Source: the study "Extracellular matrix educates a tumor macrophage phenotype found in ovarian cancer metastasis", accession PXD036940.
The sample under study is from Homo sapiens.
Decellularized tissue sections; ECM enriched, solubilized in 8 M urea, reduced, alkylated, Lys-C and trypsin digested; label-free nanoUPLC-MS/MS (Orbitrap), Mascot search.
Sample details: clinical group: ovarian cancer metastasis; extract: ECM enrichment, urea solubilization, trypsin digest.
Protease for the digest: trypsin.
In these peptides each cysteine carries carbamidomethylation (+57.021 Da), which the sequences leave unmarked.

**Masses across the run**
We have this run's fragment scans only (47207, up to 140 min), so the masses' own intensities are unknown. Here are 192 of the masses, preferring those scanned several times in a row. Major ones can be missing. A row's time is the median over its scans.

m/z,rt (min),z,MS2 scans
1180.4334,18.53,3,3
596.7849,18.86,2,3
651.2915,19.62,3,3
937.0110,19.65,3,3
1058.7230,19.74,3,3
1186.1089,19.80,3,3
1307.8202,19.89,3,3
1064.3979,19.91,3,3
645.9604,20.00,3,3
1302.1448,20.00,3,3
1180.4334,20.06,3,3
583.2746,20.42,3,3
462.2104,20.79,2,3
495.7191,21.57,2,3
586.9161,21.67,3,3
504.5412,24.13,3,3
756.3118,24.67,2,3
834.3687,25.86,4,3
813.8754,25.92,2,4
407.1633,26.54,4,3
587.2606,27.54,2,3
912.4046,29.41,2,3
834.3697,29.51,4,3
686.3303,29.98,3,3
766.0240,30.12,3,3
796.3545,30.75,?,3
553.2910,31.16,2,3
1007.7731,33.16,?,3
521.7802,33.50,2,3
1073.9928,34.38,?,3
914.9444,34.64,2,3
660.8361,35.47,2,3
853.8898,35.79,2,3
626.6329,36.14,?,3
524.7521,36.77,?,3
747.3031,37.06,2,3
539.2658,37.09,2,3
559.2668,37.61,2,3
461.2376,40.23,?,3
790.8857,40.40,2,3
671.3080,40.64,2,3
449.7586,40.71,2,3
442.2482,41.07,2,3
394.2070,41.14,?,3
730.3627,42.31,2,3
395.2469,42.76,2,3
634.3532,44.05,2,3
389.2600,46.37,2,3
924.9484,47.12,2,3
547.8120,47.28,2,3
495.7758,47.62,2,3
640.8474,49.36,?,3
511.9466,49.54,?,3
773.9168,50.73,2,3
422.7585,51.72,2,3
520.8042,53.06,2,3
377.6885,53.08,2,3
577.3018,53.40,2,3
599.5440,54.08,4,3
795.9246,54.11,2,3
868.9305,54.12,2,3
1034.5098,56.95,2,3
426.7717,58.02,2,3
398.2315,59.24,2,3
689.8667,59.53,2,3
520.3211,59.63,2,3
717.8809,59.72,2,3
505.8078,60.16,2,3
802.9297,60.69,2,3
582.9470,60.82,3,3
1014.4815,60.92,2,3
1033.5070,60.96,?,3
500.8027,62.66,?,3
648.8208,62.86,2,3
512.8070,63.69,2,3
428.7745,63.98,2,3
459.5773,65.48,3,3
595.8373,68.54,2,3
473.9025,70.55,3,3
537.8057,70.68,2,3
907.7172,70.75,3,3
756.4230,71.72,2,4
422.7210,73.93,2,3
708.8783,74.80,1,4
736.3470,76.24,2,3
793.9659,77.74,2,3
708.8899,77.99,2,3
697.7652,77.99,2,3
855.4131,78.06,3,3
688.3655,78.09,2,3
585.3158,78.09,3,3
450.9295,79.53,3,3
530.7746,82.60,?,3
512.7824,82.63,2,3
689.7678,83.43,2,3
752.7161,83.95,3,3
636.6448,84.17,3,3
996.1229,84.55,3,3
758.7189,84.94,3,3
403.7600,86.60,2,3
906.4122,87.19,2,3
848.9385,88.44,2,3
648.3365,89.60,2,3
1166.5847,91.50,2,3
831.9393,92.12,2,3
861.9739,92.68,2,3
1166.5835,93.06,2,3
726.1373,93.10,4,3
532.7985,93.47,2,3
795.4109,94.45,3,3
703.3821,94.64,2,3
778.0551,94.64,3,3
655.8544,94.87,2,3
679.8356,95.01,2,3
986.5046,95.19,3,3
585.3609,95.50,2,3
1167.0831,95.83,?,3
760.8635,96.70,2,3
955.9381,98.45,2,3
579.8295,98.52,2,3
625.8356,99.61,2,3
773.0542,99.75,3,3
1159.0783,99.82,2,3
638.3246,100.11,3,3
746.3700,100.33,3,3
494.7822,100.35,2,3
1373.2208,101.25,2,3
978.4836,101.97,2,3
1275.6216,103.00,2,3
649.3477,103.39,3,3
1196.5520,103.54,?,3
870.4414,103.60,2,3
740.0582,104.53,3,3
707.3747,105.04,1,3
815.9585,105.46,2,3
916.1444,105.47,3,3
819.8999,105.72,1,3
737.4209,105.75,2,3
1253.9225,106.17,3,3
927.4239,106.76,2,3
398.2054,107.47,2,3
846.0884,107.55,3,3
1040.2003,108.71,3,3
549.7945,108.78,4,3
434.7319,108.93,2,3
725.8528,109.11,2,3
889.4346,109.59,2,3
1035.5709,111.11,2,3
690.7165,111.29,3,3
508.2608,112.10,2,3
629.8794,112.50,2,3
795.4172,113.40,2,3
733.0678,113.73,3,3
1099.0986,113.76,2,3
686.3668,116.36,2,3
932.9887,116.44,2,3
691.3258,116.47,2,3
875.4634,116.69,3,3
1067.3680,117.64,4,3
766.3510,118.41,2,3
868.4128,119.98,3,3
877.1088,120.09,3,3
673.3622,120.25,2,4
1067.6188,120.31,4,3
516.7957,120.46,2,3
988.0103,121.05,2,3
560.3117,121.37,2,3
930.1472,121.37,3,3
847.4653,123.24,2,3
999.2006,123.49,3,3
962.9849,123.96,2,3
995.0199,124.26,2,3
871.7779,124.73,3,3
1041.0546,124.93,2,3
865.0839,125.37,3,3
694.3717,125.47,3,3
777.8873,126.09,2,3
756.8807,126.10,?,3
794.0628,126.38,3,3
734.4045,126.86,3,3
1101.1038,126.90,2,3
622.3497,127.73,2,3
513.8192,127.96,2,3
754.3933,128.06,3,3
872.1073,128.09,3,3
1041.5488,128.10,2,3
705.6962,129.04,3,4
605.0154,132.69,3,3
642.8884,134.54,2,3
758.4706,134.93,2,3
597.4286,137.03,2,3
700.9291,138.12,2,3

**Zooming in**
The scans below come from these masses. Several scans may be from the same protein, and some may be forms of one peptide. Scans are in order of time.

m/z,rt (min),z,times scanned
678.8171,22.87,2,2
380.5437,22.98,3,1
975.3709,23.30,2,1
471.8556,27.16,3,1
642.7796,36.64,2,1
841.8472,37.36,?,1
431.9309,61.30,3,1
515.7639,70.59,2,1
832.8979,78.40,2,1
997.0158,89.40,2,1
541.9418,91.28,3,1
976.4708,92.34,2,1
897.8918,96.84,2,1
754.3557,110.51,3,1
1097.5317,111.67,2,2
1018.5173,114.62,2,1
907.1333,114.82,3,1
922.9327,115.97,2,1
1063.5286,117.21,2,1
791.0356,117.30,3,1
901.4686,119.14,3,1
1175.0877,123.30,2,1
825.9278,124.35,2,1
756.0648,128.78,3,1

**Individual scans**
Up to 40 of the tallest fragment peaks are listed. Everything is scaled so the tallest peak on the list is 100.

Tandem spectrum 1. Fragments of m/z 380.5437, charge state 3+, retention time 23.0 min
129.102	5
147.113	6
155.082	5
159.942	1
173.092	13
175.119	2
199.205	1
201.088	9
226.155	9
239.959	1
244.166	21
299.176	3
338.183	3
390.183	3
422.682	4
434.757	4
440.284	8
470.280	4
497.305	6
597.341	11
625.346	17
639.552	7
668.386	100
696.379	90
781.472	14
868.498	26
Labelled peaks: 147.11 y1 | 244.17 y2 | 497.31 y5 | 781.47 y8 | 868.50 y9 | 434.76 y9^2+ | 470.28 y10^2+ | 201.09 b2 | 129.10 y1-H2O | 226.16 y2-H2O | 173.09 a2
Best hit: AEASGARPGVPK, 99%
Protein: von Willebrand factor A domain-containing protein 1 (VWA1, Q6PCB0)

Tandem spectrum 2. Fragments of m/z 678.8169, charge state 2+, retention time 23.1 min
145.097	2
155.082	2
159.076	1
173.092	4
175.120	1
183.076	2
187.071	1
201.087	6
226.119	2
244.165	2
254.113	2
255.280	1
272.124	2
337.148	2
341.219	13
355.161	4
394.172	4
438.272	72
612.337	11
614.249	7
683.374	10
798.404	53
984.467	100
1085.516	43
Labelled peaks: 244.17 y2 | 341.22 y3 | 438.27 y4 | 612.34 y6 | 683.37 y7 | 798.40 y8 | 984.47 y10 | 1085.52 y11 | 201.09 b2 | 272.12 b3 | 183.08 b2-H2O | 254.11 b3-H2O | 355.16 b4-H2O | 173.09 a2 | 159.08 internal-TG | 187.07 internal-GE
Best hit: EAATGEDASSPPPK, 99%
Protein: Synaptic vesicle membrane protein VAT-1 homolog (VAT1, Q99536)

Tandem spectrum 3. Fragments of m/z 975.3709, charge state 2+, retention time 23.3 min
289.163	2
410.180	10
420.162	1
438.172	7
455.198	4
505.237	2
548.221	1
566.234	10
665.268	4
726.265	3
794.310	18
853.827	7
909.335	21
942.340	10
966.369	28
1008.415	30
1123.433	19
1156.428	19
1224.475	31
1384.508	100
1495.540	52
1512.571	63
Labelled peaks: 289.16 y2 | 505.24 y4 | 665.27 y5 | 794.31 y6 | 909.34 y7 | 1008.42 y8 | 1123.43 y9 | 1224.48 y10 | 1384.51 y11 | 1512.57 y12 | 853.83 y14^2+ | 438.17 b5 | 566.23 b6 | 726.27 b7 | 942.34 b9 | 1156.43 b11 | 1495.54 y12-NH3 | 420.16 b5-H2O | 548.22 b6-H2O | 410.18 a5 | 966.37 precursor-H2O^2+
Best hit: AGDGHQCTDVDECSENR, 99%
Protein: Nidogen-2 (NID2, Q14112)

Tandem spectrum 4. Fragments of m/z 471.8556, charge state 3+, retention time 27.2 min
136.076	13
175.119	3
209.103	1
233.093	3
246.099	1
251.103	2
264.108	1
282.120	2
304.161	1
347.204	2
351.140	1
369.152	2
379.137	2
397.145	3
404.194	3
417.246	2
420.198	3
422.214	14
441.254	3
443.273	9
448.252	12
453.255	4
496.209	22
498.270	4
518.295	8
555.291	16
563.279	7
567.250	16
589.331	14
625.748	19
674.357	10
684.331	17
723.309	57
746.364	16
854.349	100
Labelled peaks: 175.12 y1 | 347.20 y3 | 448.25 y4 | 563.28 y5 | 723.31 y6 | 854.35 y7 | 496.21 y8^2+ | 625.75 y11^2+ | 251.10 a2 | 264.11 internal-GSH-H2O | 282.12 internal-GSH | 397.15 internal-DGSH | 136.08 imm(Y)
Best hit: YDGSHMCDTTAR, 99%
Protein: Nidogen-2 (NID2, Q14112)

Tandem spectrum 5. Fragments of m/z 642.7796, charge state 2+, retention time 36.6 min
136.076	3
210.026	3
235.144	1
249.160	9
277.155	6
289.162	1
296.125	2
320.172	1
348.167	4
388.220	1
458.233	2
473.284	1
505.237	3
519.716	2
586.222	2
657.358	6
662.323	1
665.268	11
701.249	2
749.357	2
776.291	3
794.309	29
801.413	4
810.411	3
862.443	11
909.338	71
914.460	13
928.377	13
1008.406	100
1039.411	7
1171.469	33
Labelled peaks: 289.16 y2 | 505.24 y4 | 665.27 y5 | 794.31 y6 | 909.34 y7 | 1008.41 y8 | 1171.47 y9 | 277.16 b2 | 249.16 a2 | 136.08 imm(Y)
Best hit: IYVDECSENR, 99%
Protein: a variant or close relative of Nidogen-2 (NID2, Q14112)

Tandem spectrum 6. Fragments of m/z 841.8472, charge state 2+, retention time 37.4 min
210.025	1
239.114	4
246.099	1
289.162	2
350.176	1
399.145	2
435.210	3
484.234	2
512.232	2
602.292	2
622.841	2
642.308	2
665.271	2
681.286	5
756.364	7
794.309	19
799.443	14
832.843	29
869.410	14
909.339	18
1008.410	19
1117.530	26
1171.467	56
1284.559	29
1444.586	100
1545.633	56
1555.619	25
Against scan 5, this peptide measures about 398.14 Da heavier. Recurring here: that scan's y2, y5, y6, y7, y8 and y9.
Labelled peaks: 289.16 y2 | 665.27 y5 | 794.31 y6 | 909.34 y7 | 1008.41 y8 | 1171.47 y9 | 1284.56 y10 | 1444.59 y11 | 1545.63 y12 | 239.11 b2 | 399.15 b3 | 512.23 b4 | 484.23 a4 | 832.84 precursor-H2O^2+
Best hit: HTCIYVDECSENR, 99%
Protein: a variant or close relative of Nidogen-2 (NID2, Q14112)

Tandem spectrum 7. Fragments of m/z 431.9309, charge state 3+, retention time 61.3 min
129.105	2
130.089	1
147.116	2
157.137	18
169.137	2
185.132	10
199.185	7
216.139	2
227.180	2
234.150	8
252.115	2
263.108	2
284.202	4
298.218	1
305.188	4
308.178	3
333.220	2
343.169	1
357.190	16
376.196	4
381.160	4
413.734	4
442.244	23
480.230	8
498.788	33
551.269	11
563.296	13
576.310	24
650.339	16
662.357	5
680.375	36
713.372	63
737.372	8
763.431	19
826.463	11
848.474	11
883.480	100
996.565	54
Labelled peaks: 147.12 y1 | 680.38 b6 | 129.11 y1-H2O | 130.09 y1-NH3
Best hit: EQLLPVEKLPK, 45% or KLVQRLEHAAK as its M+1 isotope, 20%
More than one peptide fits the precursor and some of the fragments.
Protein: U5 small nuclear ribonucleoprotein 200 kDa helicase (SNRNP200, O75643), if the peptide is right

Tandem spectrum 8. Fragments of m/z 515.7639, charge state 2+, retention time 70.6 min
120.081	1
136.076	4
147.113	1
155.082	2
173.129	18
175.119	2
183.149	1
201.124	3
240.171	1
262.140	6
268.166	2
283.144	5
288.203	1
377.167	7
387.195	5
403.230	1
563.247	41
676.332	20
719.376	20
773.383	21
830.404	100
Labelled peaks: 147.11 y1 | 262.14 y2 | 377.17 y3 | 563.25 y4 | 676.33 y5 | 773.38 y6 | 387.20 y6^2+ | 830.40 y7 | 201.12 b2 | 173.13 a2 | 155.08 internal-GP | 268.17 internal-LGP
Best hit: SLGPIWDDK, 99%
Protein: Collagen alpha-6(VI) chain (COL6A6, A6NMZ7)

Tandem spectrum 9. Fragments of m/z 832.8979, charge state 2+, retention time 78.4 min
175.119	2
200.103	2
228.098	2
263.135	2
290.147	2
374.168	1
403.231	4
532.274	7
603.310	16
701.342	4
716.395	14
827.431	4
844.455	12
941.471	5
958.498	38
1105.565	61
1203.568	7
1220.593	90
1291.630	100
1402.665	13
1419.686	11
Labelled peaks: 175.12 y1 | 290.15 y2 | 403.23 y3 | 532.27 y4 | 603.31 y5 | 716.40 y6 | 844.46 y7 | 958.50 y8 | 1105.57 y9 | 1220.59 y10 | 1291.63 y11 | 1419.69 y12 | 374.17 b4 | 827.43 y7-NH3 | 941.47 y8-NH3 | 1203.57 y10-NH3 | 1402.67 y12-NH3 | 701.34 y12-H2O^2+ | 228.10 b3-H2O | 200.10 internal-AQ
Best hit: SSAQADFNQLAELDR, 99%
Protein: Spectrin alpha chain, non-erythrocytic 1 (SPTAN1, Q13813)

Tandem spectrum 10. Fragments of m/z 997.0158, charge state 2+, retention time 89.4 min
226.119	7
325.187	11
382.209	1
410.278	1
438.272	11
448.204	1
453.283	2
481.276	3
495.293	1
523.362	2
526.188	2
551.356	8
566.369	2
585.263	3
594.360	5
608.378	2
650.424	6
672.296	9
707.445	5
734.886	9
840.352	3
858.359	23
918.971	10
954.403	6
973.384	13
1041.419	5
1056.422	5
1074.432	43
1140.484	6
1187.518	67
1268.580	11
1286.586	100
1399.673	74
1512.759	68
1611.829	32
Labelled peaks: 448.20 y4 | 585.26 y5 | 672.30 y6 | 858.36 y8 | 973.38 y9 | 1074.43 y10 | 1187.52 y11 | 1286.59 y12 | 1399.67 y13 | 1512.76 y14 | 1611.83 y15 | 918.97 y17^2+ | 382.21 b4 | 481.28 b5 | 594.36 b6 | 707.45 b7 | 840.35 y8-H2O | 1056.42 y10-H2O | 1268.58 y12-H2O | 453.28 a5 | 566.37 a6 | 226.12 internal-PQ | 325.19 internal-VPQ | 438.27 internal-PQVL | 551.36 internal-PQVLI | 650.42 internal-PQVLIV
Best hit: GVPQVLIVITDGESHDADK, 99%
Protein: Collagen alpha-6(VI) chain (COL6A6, A6NMZ7)

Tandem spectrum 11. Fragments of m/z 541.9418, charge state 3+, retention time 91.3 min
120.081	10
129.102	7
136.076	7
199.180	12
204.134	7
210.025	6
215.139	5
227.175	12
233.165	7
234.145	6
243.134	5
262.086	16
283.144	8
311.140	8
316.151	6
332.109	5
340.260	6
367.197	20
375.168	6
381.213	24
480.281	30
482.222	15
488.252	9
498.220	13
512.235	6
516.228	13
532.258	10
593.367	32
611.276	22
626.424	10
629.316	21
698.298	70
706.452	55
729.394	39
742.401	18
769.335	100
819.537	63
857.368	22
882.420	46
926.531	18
Labelled peaks: 204.13 y2 | 367.20 y3 | 482.22 y4 | 611.28 y5 | 698.30 y6 | 769.34 y7 | 882.42 y8 | 629.32 b6 | 742.40 b7 | 926.53 b9 | 129.10 y1-H2O | 199.18 internal-LL-CO | 227.18 internal-LL | 316.15 internal-SEV | 332.11 internal-SED | 136.08 imm(Y)
Best hit: LSEVEALLASEDYGK, 99%
Protein: Spectrin alpha chain, non-erythrocytic 1 (SPTAN1, Q13813)

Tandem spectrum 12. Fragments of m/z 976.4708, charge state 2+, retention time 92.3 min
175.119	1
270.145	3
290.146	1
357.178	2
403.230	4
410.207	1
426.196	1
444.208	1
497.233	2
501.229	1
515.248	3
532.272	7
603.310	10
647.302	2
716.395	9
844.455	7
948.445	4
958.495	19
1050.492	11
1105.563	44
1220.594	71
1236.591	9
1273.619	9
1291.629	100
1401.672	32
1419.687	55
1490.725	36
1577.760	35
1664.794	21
Relative to scan 9, the neutral mass is about 287.15 Da heavier. The peaks in common include that scan's y5, y6, y7, y8, y9, y10, y11 and y12.
Labelled peaks: 175.12 y1 | 290.15 y2 | 403.23 y3 | 532.27 y4 | 603.31 y5 | 716.40 y6 | 844.46 y7 | 958.50 y8 | 1105.56 y9 | 1220.59 y10 | 1291.63 y11 | 1419.69 y12 | 1490.73 y13 | 1577.76 y14 | 1664.79 y15 | 1273.62 y11-H2O | 1401.67 y12-H2O | 270.15 b3-H2O | 357.18 b4-H2O | 444.21 b5-H2O | 515.25 b6-H2O
Best hit: SSLSSAQADFNQLAELDR, 99%
Protein: Spectrin alpha chain, non-erythrocytic 1 (SPTAN1, Q13813)

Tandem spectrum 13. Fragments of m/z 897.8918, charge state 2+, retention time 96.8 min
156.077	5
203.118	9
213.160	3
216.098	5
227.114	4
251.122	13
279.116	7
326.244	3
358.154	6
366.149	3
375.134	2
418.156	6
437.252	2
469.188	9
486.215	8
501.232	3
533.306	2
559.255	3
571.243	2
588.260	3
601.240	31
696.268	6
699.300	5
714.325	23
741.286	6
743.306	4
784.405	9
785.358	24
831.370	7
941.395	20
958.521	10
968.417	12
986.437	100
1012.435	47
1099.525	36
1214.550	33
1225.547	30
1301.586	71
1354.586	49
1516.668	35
Labelled peaks: 156.08 y1 | 227.11 y2 | 358.15 y3 | 486.22 y4 | 601.24 y5 | 714.33 y6 | 785.36 y7 | 986.44 y9 | 1099.53 y10 | 1214.55 y11 | 1301.59 y12 | 1516.67 y14 | 279.12 b2 | 366.15 b3 | 696.27 b6 | 469.19 y4-NH3 | 251.12 a2 | 216.10 internal-SQ | 375.13 internal-DQM | 418.16 internal-SQSD
Best hit: FMSQSDISNAIDQMAH, 99%
Protein: Collagen alpha-6(VI) chain (COL6A6, A6NMZ7)

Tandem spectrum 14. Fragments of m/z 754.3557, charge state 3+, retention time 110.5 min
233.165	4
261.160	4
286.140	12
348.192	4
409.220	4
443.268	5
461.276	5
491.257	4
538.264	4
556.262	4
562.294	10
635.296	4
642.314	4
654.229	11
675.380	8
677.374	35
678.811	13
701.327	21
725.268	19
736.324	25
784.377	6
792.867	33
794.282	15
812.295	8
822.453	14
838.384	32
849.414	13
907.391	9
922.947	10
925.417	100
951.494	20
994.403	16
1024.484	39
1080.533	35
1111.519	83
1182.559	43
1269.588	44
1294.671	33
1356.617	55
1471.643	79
Labelled peaks: 409.22 y3 | 538.26 y4 | 701.33 y5 | 838.38 y6 | 925.42 y7 | 1024.48 y8 | 1111.52 y9 | 556.26 y9^2+ | 1182.56 y10 | 1269.59 y11 | 635.30 y11^2+ | 1356.62 y12 | 678.81 y12^2+ | 1471.64 y13 | 736.32 y13^2+ | 792.87 y14^2+ | 849.41 y15^2+ | 922.95 y16^2+ | 286.14 b3 | 233.17 internal-FL-CO | 261.16 internal-FL
Best hit: GDLMFLLDSSASVSHYEFSR, 99%
Protein: von Willebrand factor A domain-containing protein 1 (VWA1, Q6PCB0)

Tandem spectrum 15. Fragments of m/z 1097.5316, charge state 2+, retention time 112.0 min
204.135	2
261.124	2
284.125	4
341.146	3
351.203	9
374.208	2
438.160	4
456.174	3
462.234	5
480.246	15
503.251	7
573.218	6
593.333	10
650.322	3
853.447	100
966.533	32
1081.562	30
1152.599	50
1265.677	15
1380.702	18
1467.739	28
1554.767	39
Labelled peaks: 204.14 y2 | 351.20 y3 | 480.25 y4 | 593.33 y5 | 853.45 y7 | 966.53 y8 | 1081.56 y9 | 1152.60 y10 | 1265.68 y11 | 1380.70 y12 | 1467.74 y13 | 1554.77 y14 | 462.23 y4-H2O | 261.12 internal-PY | 284.13 internal-PAD | 341.15 internal-DGPA | 374.21 internal-LPY | 503.25 internal-PYIE | 573.22 internal-PADSSD | 650.32 internal-PYIEF
Best hit: ALDGPADSSDLADLPYIEFGK, 99%
Protein: Collagen alpha-6(VI) chain (COL6A6, A6NMZ7)

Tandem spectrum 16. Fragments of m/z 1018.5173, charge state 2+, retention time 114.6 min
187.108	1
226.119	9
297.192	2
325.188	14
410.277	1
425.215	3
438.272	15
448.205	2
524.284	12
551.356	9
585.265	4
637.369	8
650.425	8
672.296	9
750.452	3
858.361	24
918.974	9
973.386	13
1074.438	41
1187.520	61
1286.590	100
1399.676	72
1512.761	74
Against scan 10, the neutral mass is about 43.00 Da heavier. Shared peaks include that scan's y8, y9, y10, y11, y12, y13, y14 and y17^2+. Moved by the same mass: that scan's b4 to 425.22, b5 to 524.28, b6 to 637.37, b7 to 750.45.
Labelled peaks: 448.21 y4 | 585.27 y5 | 672.30 y6 | 858.36 y8 | 973.39 y9 | 1074.44 y10 | 1187.52 y11 | 1286.59 y12 | 1399.68 y13 | 1512.76 y14 | 918.97 y17^2+ | 425.22 b4 | 524.28 b5 | 637.37 b6 | 750.45 b7 | 226.12 internal-PQ | 325.19 internal-VPQ | 438.27 internal-PQVL | 551.36 internal-PQVLI | 650.43 internal-PQVLIV
Best hit: [Carbamyl]-GVPQVLIVITDGESHDADK, 50%
Protein: Collagen alpha-6(VI) chain (COL6A6, A6NMZ7), if the peptide is right

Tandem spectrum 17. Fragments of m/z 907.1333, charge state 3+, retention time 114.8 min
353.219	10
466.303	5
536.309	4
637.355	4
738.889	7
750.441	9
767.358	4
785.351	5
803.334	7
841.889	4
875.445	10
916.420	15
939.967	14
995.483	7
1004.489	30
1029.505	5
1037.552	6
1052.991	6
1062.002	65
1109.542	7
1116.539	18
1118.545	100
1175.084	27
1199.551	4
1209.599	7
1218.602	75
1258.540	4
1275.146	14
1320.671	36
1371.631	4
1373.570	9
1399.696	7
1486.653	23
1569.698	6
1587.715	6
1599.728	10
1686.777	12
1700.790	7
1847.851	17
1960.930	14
Labelled peaks: 536.31 y4 | 637.36 y5 | 750.44 y6 | 1037.55 y9 | 1320.67 y12 | 738.89 y13^2+ | 875.45 y15^2+ | 939.97 y16^2+ | 1004.49 y17^2+ | 1062.00 y18^2+ | 1118.55 y19^2+ | 1175.08 y20^2+ | 1218.60 y21^2+ | 1275.15 y22^2+ | 995.48 y17-H2O^2+ | 1052.99 y18-H2O^2+ | 1109.54 y19-H2O^2+ | 1209.60 y21-H2O^2+ | 353.22 b4-H2O | 466.30 b5-H2O
Best hit: GIISILDEECLRPGEATDLTFLEK, 99%
Protein: Unconventional myosin-Ic (MYO1C, O00159)

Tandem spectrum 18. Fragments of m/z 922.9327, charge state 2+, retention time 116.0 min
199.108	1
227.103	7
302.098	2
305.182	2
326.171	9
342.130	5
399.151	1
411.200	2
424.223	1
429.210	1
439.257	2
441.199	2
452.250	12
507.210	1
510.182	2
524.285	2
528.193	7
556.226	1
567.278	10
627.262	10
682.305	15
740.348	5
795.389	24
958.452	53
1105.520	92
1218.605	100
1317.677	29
Labelled peaks: 305.18 y3 | 452.25 y4 | 567.28 y5 | 682.31 y6 | 795.39 y7 | 958.45 y8 | 1105.52 y9 | 1218.61 y10 | 1317.68 y11 | 302.10 b3 | 399.15 b4 | 528.19 b5 | 627.26 b6 | 740.35 b7 | 510.18 b5-H2O | 199.11 internal-PE-CO | 227.10 internal-PE | 326.17 internal-PEV | 342.13 internal-DPE | 424.22 internal-LFY | 439.26 internal-PEVL | 441.20 internal-DPEV | 507.21 internal-YLDD
Best hit: ADDPEVLFYLDDFGTK, 99%
Protein: Collagen alpha-6(VI) chain (COL6A6, A6NMZ7)

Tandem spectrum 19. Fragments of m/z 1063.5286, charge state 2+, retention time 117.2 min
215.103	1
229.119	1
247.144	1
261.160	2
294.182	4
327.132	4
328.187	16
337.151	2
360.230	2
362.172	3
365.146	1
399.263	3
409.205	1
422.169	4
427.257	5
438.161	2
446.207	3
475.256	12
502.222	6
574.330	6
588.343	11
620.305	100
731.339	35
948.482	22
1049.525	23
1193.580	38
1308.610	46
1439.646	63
Labelled peaks: 294.18 y2 | 409.21 y3 | 620.31 y5 | 948.48 y8 | 1049.53 y9 | 1193.58 y11 | 1308.61 y12 | 1439.65 y13 | 215.10 b2 | 328.19 b3 | 427.26 b4 | 574.33 b5 | 731.34 y6-NH3 | 399.26 a4 | 229.12 internal-DL | 247.14 internal-VF | 261.16 internal-FL | 327.13 internal-PND | 360.23 internal-LVF | 475.26 internal-DLVF
Best hit: VDLVFLMDGSTSIQPNDFK, 99%
Protein: Collagen alpha-6(VI) chain (COL6A6, A6NMZ7)

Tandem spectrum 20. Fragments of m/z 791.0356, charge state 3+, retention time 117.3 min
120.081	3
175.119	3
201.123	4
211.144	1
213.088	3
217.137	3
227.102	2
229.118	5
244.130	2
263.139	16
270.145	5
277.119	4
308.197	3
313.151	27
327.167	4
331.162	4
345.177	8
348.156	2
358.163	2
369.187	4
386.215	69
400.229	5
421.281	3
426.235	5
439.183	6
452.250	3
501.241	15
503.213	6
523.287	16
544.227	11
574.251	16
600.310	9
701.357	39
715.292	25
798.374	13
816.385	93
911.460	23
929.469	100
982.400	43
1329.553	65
Labelled peaks: 175.12 y1 | 386.22 y3 | 501.24 y4 | 600.31 y5 | 701.36 y6 | 816.39 y7 | 929.47 y8 | 229.12 b2 | 358.16 b3 | 544.23 b5 | 982.40 b9 | 1329.55 b12 | 369.19 y3-NH3 | 798.37 y7-H2O | 911.46 y8-H2O | 201.12 a2 | 213.09 internal-PD | 227.10 internal-EP | 277.12 internal-EF | 348.16 internal-FEA | 439.18 internal-EPDP | 503.21 internal-PEFE | 574.25 internal-PEFEA | 715.29 internal-PDPEFE | 120.08 imm(F)
Best hit: VEEGEPDPEFEAILDTVDPNR, 99%
Protein: Spectrin alpha chain, non-erythrocytic 1 (SPTAN1, Q13813)

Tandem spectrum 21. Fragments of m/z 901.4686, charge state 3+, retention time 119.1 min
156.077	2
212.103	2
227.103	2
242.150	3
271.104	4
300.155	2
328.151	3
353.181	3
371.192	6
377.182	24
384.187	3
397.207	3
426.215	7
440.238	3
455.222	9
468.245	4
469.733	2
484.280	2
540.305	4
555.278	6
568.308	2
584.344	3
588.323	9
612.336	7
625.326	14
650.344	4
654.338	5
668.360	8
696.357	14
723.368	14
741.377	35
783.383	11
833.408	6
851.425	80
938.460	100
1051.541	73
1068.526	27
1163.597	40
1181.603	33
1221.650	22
Labelled peaks: 156.08 y1 | 271.10 y2 | 384.19 y3 | 455.22 y4 | 568.31 y5 | 625.33 y6 | 851.43 y8 | 426.22 y8^2+ | 938.46 y9 | 469.73 y9^2+ | 1051.54 y10 | 1221.65 y12 | 242.15 b3 | 371.19 b4 | 484.28 b5 | 612.34 b7 | 741.38 b8 | 1068.53 b11 | 1181.60 b12 | 833.41 y8-H2O | 353.18 b4-H2O | 723.37 b8-H2O | 1163.60 b12-H2O | 584.34 a7 | 227.10 internal-EP | 300.16 internal-GLE | 328.15 internal-PET | 397.21 internal-PEGL | 468.25 internal-PEGLA | 540.31 internal-PETIV | 654.34 internal-PETIVN
Best hit: AGLELGAEPETIVNSGLISPEGLAIDH, 99%
Protein: Nidogen-2 (NID2, Q14112)

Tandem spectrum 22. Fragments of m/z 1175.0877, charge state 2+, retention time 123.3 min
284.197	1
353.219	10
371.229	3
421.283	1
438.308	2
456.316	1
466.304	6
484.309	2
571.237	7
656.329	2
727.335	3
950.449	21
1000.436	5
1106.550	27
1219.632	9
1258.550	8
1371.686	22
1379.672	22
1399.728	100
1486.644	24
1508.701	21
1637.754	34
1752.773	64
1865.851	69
Labelled peaks: 950.45 y9 | 1106.55 y10 | 1219.63 y11 | 1379.67 y12 | 1508.70 y13 | 1637.75 y14 | 1752.77 y15 | 1865.85 y16 | 284.20 b3 | 371.23 b4 | 484.31 b5 | 1399.73 b12 | 353.22 b4-H2O | 466.30 b5-H2O | 456.32 a5 | 571.24 internal-PGEATD
Best hit: GIISILDEECLRPGEATDLTF, 99%
Protein: Unconventional myosin-Ic (MYO1C, O00159)

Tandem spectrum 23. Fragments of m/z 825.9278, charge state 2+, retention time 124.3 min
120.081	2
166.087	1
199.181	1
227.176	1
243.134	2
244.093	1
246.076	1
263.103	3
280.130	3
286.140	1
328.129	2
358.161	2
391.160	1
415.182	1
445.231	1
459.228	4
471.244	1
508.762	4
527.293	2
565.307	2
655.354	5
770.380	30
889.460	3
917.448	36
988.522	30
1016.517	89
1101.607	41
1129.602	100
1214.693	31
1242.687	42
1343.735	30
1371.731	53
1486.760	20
Labelled peaks: 166.09 y1 | 280.13 y2 | 527.29 b5 | 655.35 b6 | 770.38 b7 | 917.45 b8 | 459.23 b8^2+ | 1016.52 b9 | 508.76 b9^2+ | 1129.60 b10 | 565.31 b10^2+ | 1242.69 b11 | 1371.73 b12 | 263.10 y2-NH3 | 391.16 y3-H2O | 889.46 a8 | 988.52 a9 | 1101.61 a10 | 1214.69 a11 | 1343.74 a12 | 199.18 internal-LL-CO | 227.18 internal-LL | 243.13 internal-LE | 244.09 internal-QD | 120.08 imm(F)
Best hit: DRVGVQDFVLLENF, 99%
Protein: Unconventional myosin-Ic (MYO1C, O00159)

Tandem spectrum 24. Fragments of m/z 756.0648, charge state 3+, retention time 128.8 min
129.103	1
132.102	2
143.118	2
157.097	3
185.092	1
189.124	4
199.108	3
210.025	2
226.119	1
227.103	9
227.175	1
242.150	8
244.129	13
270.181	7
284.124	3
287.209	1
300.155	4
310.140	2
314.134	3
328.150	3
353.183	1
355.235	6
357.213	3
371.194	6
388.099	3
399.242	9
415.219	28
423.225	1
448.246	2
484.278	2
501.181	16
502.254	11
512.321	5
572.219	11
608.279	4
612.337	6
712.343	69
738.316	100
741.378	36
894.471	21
Relative to scan 21, this peptide measures about 436.21 Da lighter. Recurring here: that scan's b3, b4, b5, b7 and b8. Shifted by that mass: scan 21's y5 to 132.10 (y1 here), y8 to 415.22 (y4 here), y9 to 502.25 (y5 here).
Labelled peaks: 132.10 y1 | 189.12 y2 | 415.22 y4 | 502.25 y5 | 242.15 b3 | 371.19 b4 | 484.28 b5 | 612.34 b7 | 741.38 b8 | 300.16 y3-H2O | 353.18 b4-H2O | 284.12 internal-PEG | 310.14 internal-PET-H2O | 314.13 internal-SPE | 328.15 internal-PET
Best hit: AGLELGAEPETIVNSGLISPEGL, 90%
Protein: Nidogen-2 (NID2, Q14112)

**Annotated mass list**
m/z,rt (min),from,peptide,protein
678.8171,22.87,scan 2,EAATGEDASSPPPK,VAT1
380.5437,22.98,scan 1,AEASGARPGVPK,VWA1
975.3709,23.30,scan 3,AGDGHQCTDVDECSENR,NID2
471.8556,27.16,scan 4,YDGSHMCDTTAR,NID2
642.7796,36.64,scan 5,IYVDECSENR,a variant or close relative of NID2
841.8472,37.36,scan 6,HTCIYVDECSENR,a variant or close relative of NID2
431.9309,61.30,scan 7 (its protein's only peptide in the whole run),EQLLPVEKLPK (only a guess),"SNRNP200, if the peptide is right (rests on one peptide)"
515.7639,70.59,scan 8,SLGPIWDDK,COL6A6
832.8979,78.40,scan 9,SSAQADFNQLAELDR,SPTAN1
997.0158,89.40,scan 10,GVPQVLIVITDGESHDADK,COL6A6
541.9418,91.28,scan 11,LSEVEALLASEDYGK,SPTAN1
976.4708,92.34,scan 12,SSLSSAQADFNQLAELDR,SPTAN1
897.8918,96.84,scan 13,FMSQSDISNAIDQMAH,COL6A6
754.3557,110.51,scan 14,GDLMFLLDSSASVSHYEFSR,VWA1
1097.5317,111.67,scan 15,ALDGPADSSDLADLPYIEFGK,COL6A6
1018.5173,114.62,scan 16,[Carbamyl]-GVPQVLIVITDGESHDADK (uncertain),"COL6A6, if the peptide is right"
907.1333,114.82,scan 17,GIISILDEECLRPGEATDLTFLEK,MYO1C
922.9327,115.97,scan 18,ADDPEVLFYLDDFGTK,COL6A6
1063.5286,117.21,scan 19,VDLVFLMDGSTSIQPNDFK,COL6A6
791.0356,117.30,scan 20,VEEGEPDPEFEAILDTVDPNR,SPTAN1
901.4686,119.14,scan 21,AGLELGAEPETIVNSGLISPEGLAIDH,NID2
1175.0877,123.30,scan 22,GIISILDEECLRPGEATDLTF,MYO1C
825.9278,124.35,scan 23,DRVGVQDFVLLENF,MYO1C
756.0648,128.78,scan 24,AGLELGAEPETIVNSGLISPEGL,NID2

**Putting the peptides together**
- Scans 1 and 14: 2 peptides of von Willebrand factor A domain-containing protein 1 (VWA1, Q6PCB0). These scans cover residues 33-52 and 126-137 of its 445 residues.
- Scans 3, 4, 5, 6, 21 and 24: 6 peptides of Nidogen-2 (NID2, Q14112) or of its close relatives.
- Scans 8, 10, 13, 15, 18 and 19: 6 peptides of Collagen alpha-6(VI) chain (COL6A6, A6NMZ7). These scans cover residues 679-694, 854-869, 910-928, 999-1017, 1332-1352 and 2119-2127 of its 2263 residues. Scan 16 may belong here too.
- Scans 9, 11, 12 and 20: 4 peptides of Spectrin alpha chain, non-erythrocytic 1 (SPTAN1, Q13813). These scans cover residues 1674-1688, 2138-2155 and 2362-2382 of its 2472 residues.
- Scans 17, 22 and 23: 3 peptides of Unconventional myosin-Ic (MYO1C, O00159). These scans cover residues 44-57 and 489-512 of its 1063 residues.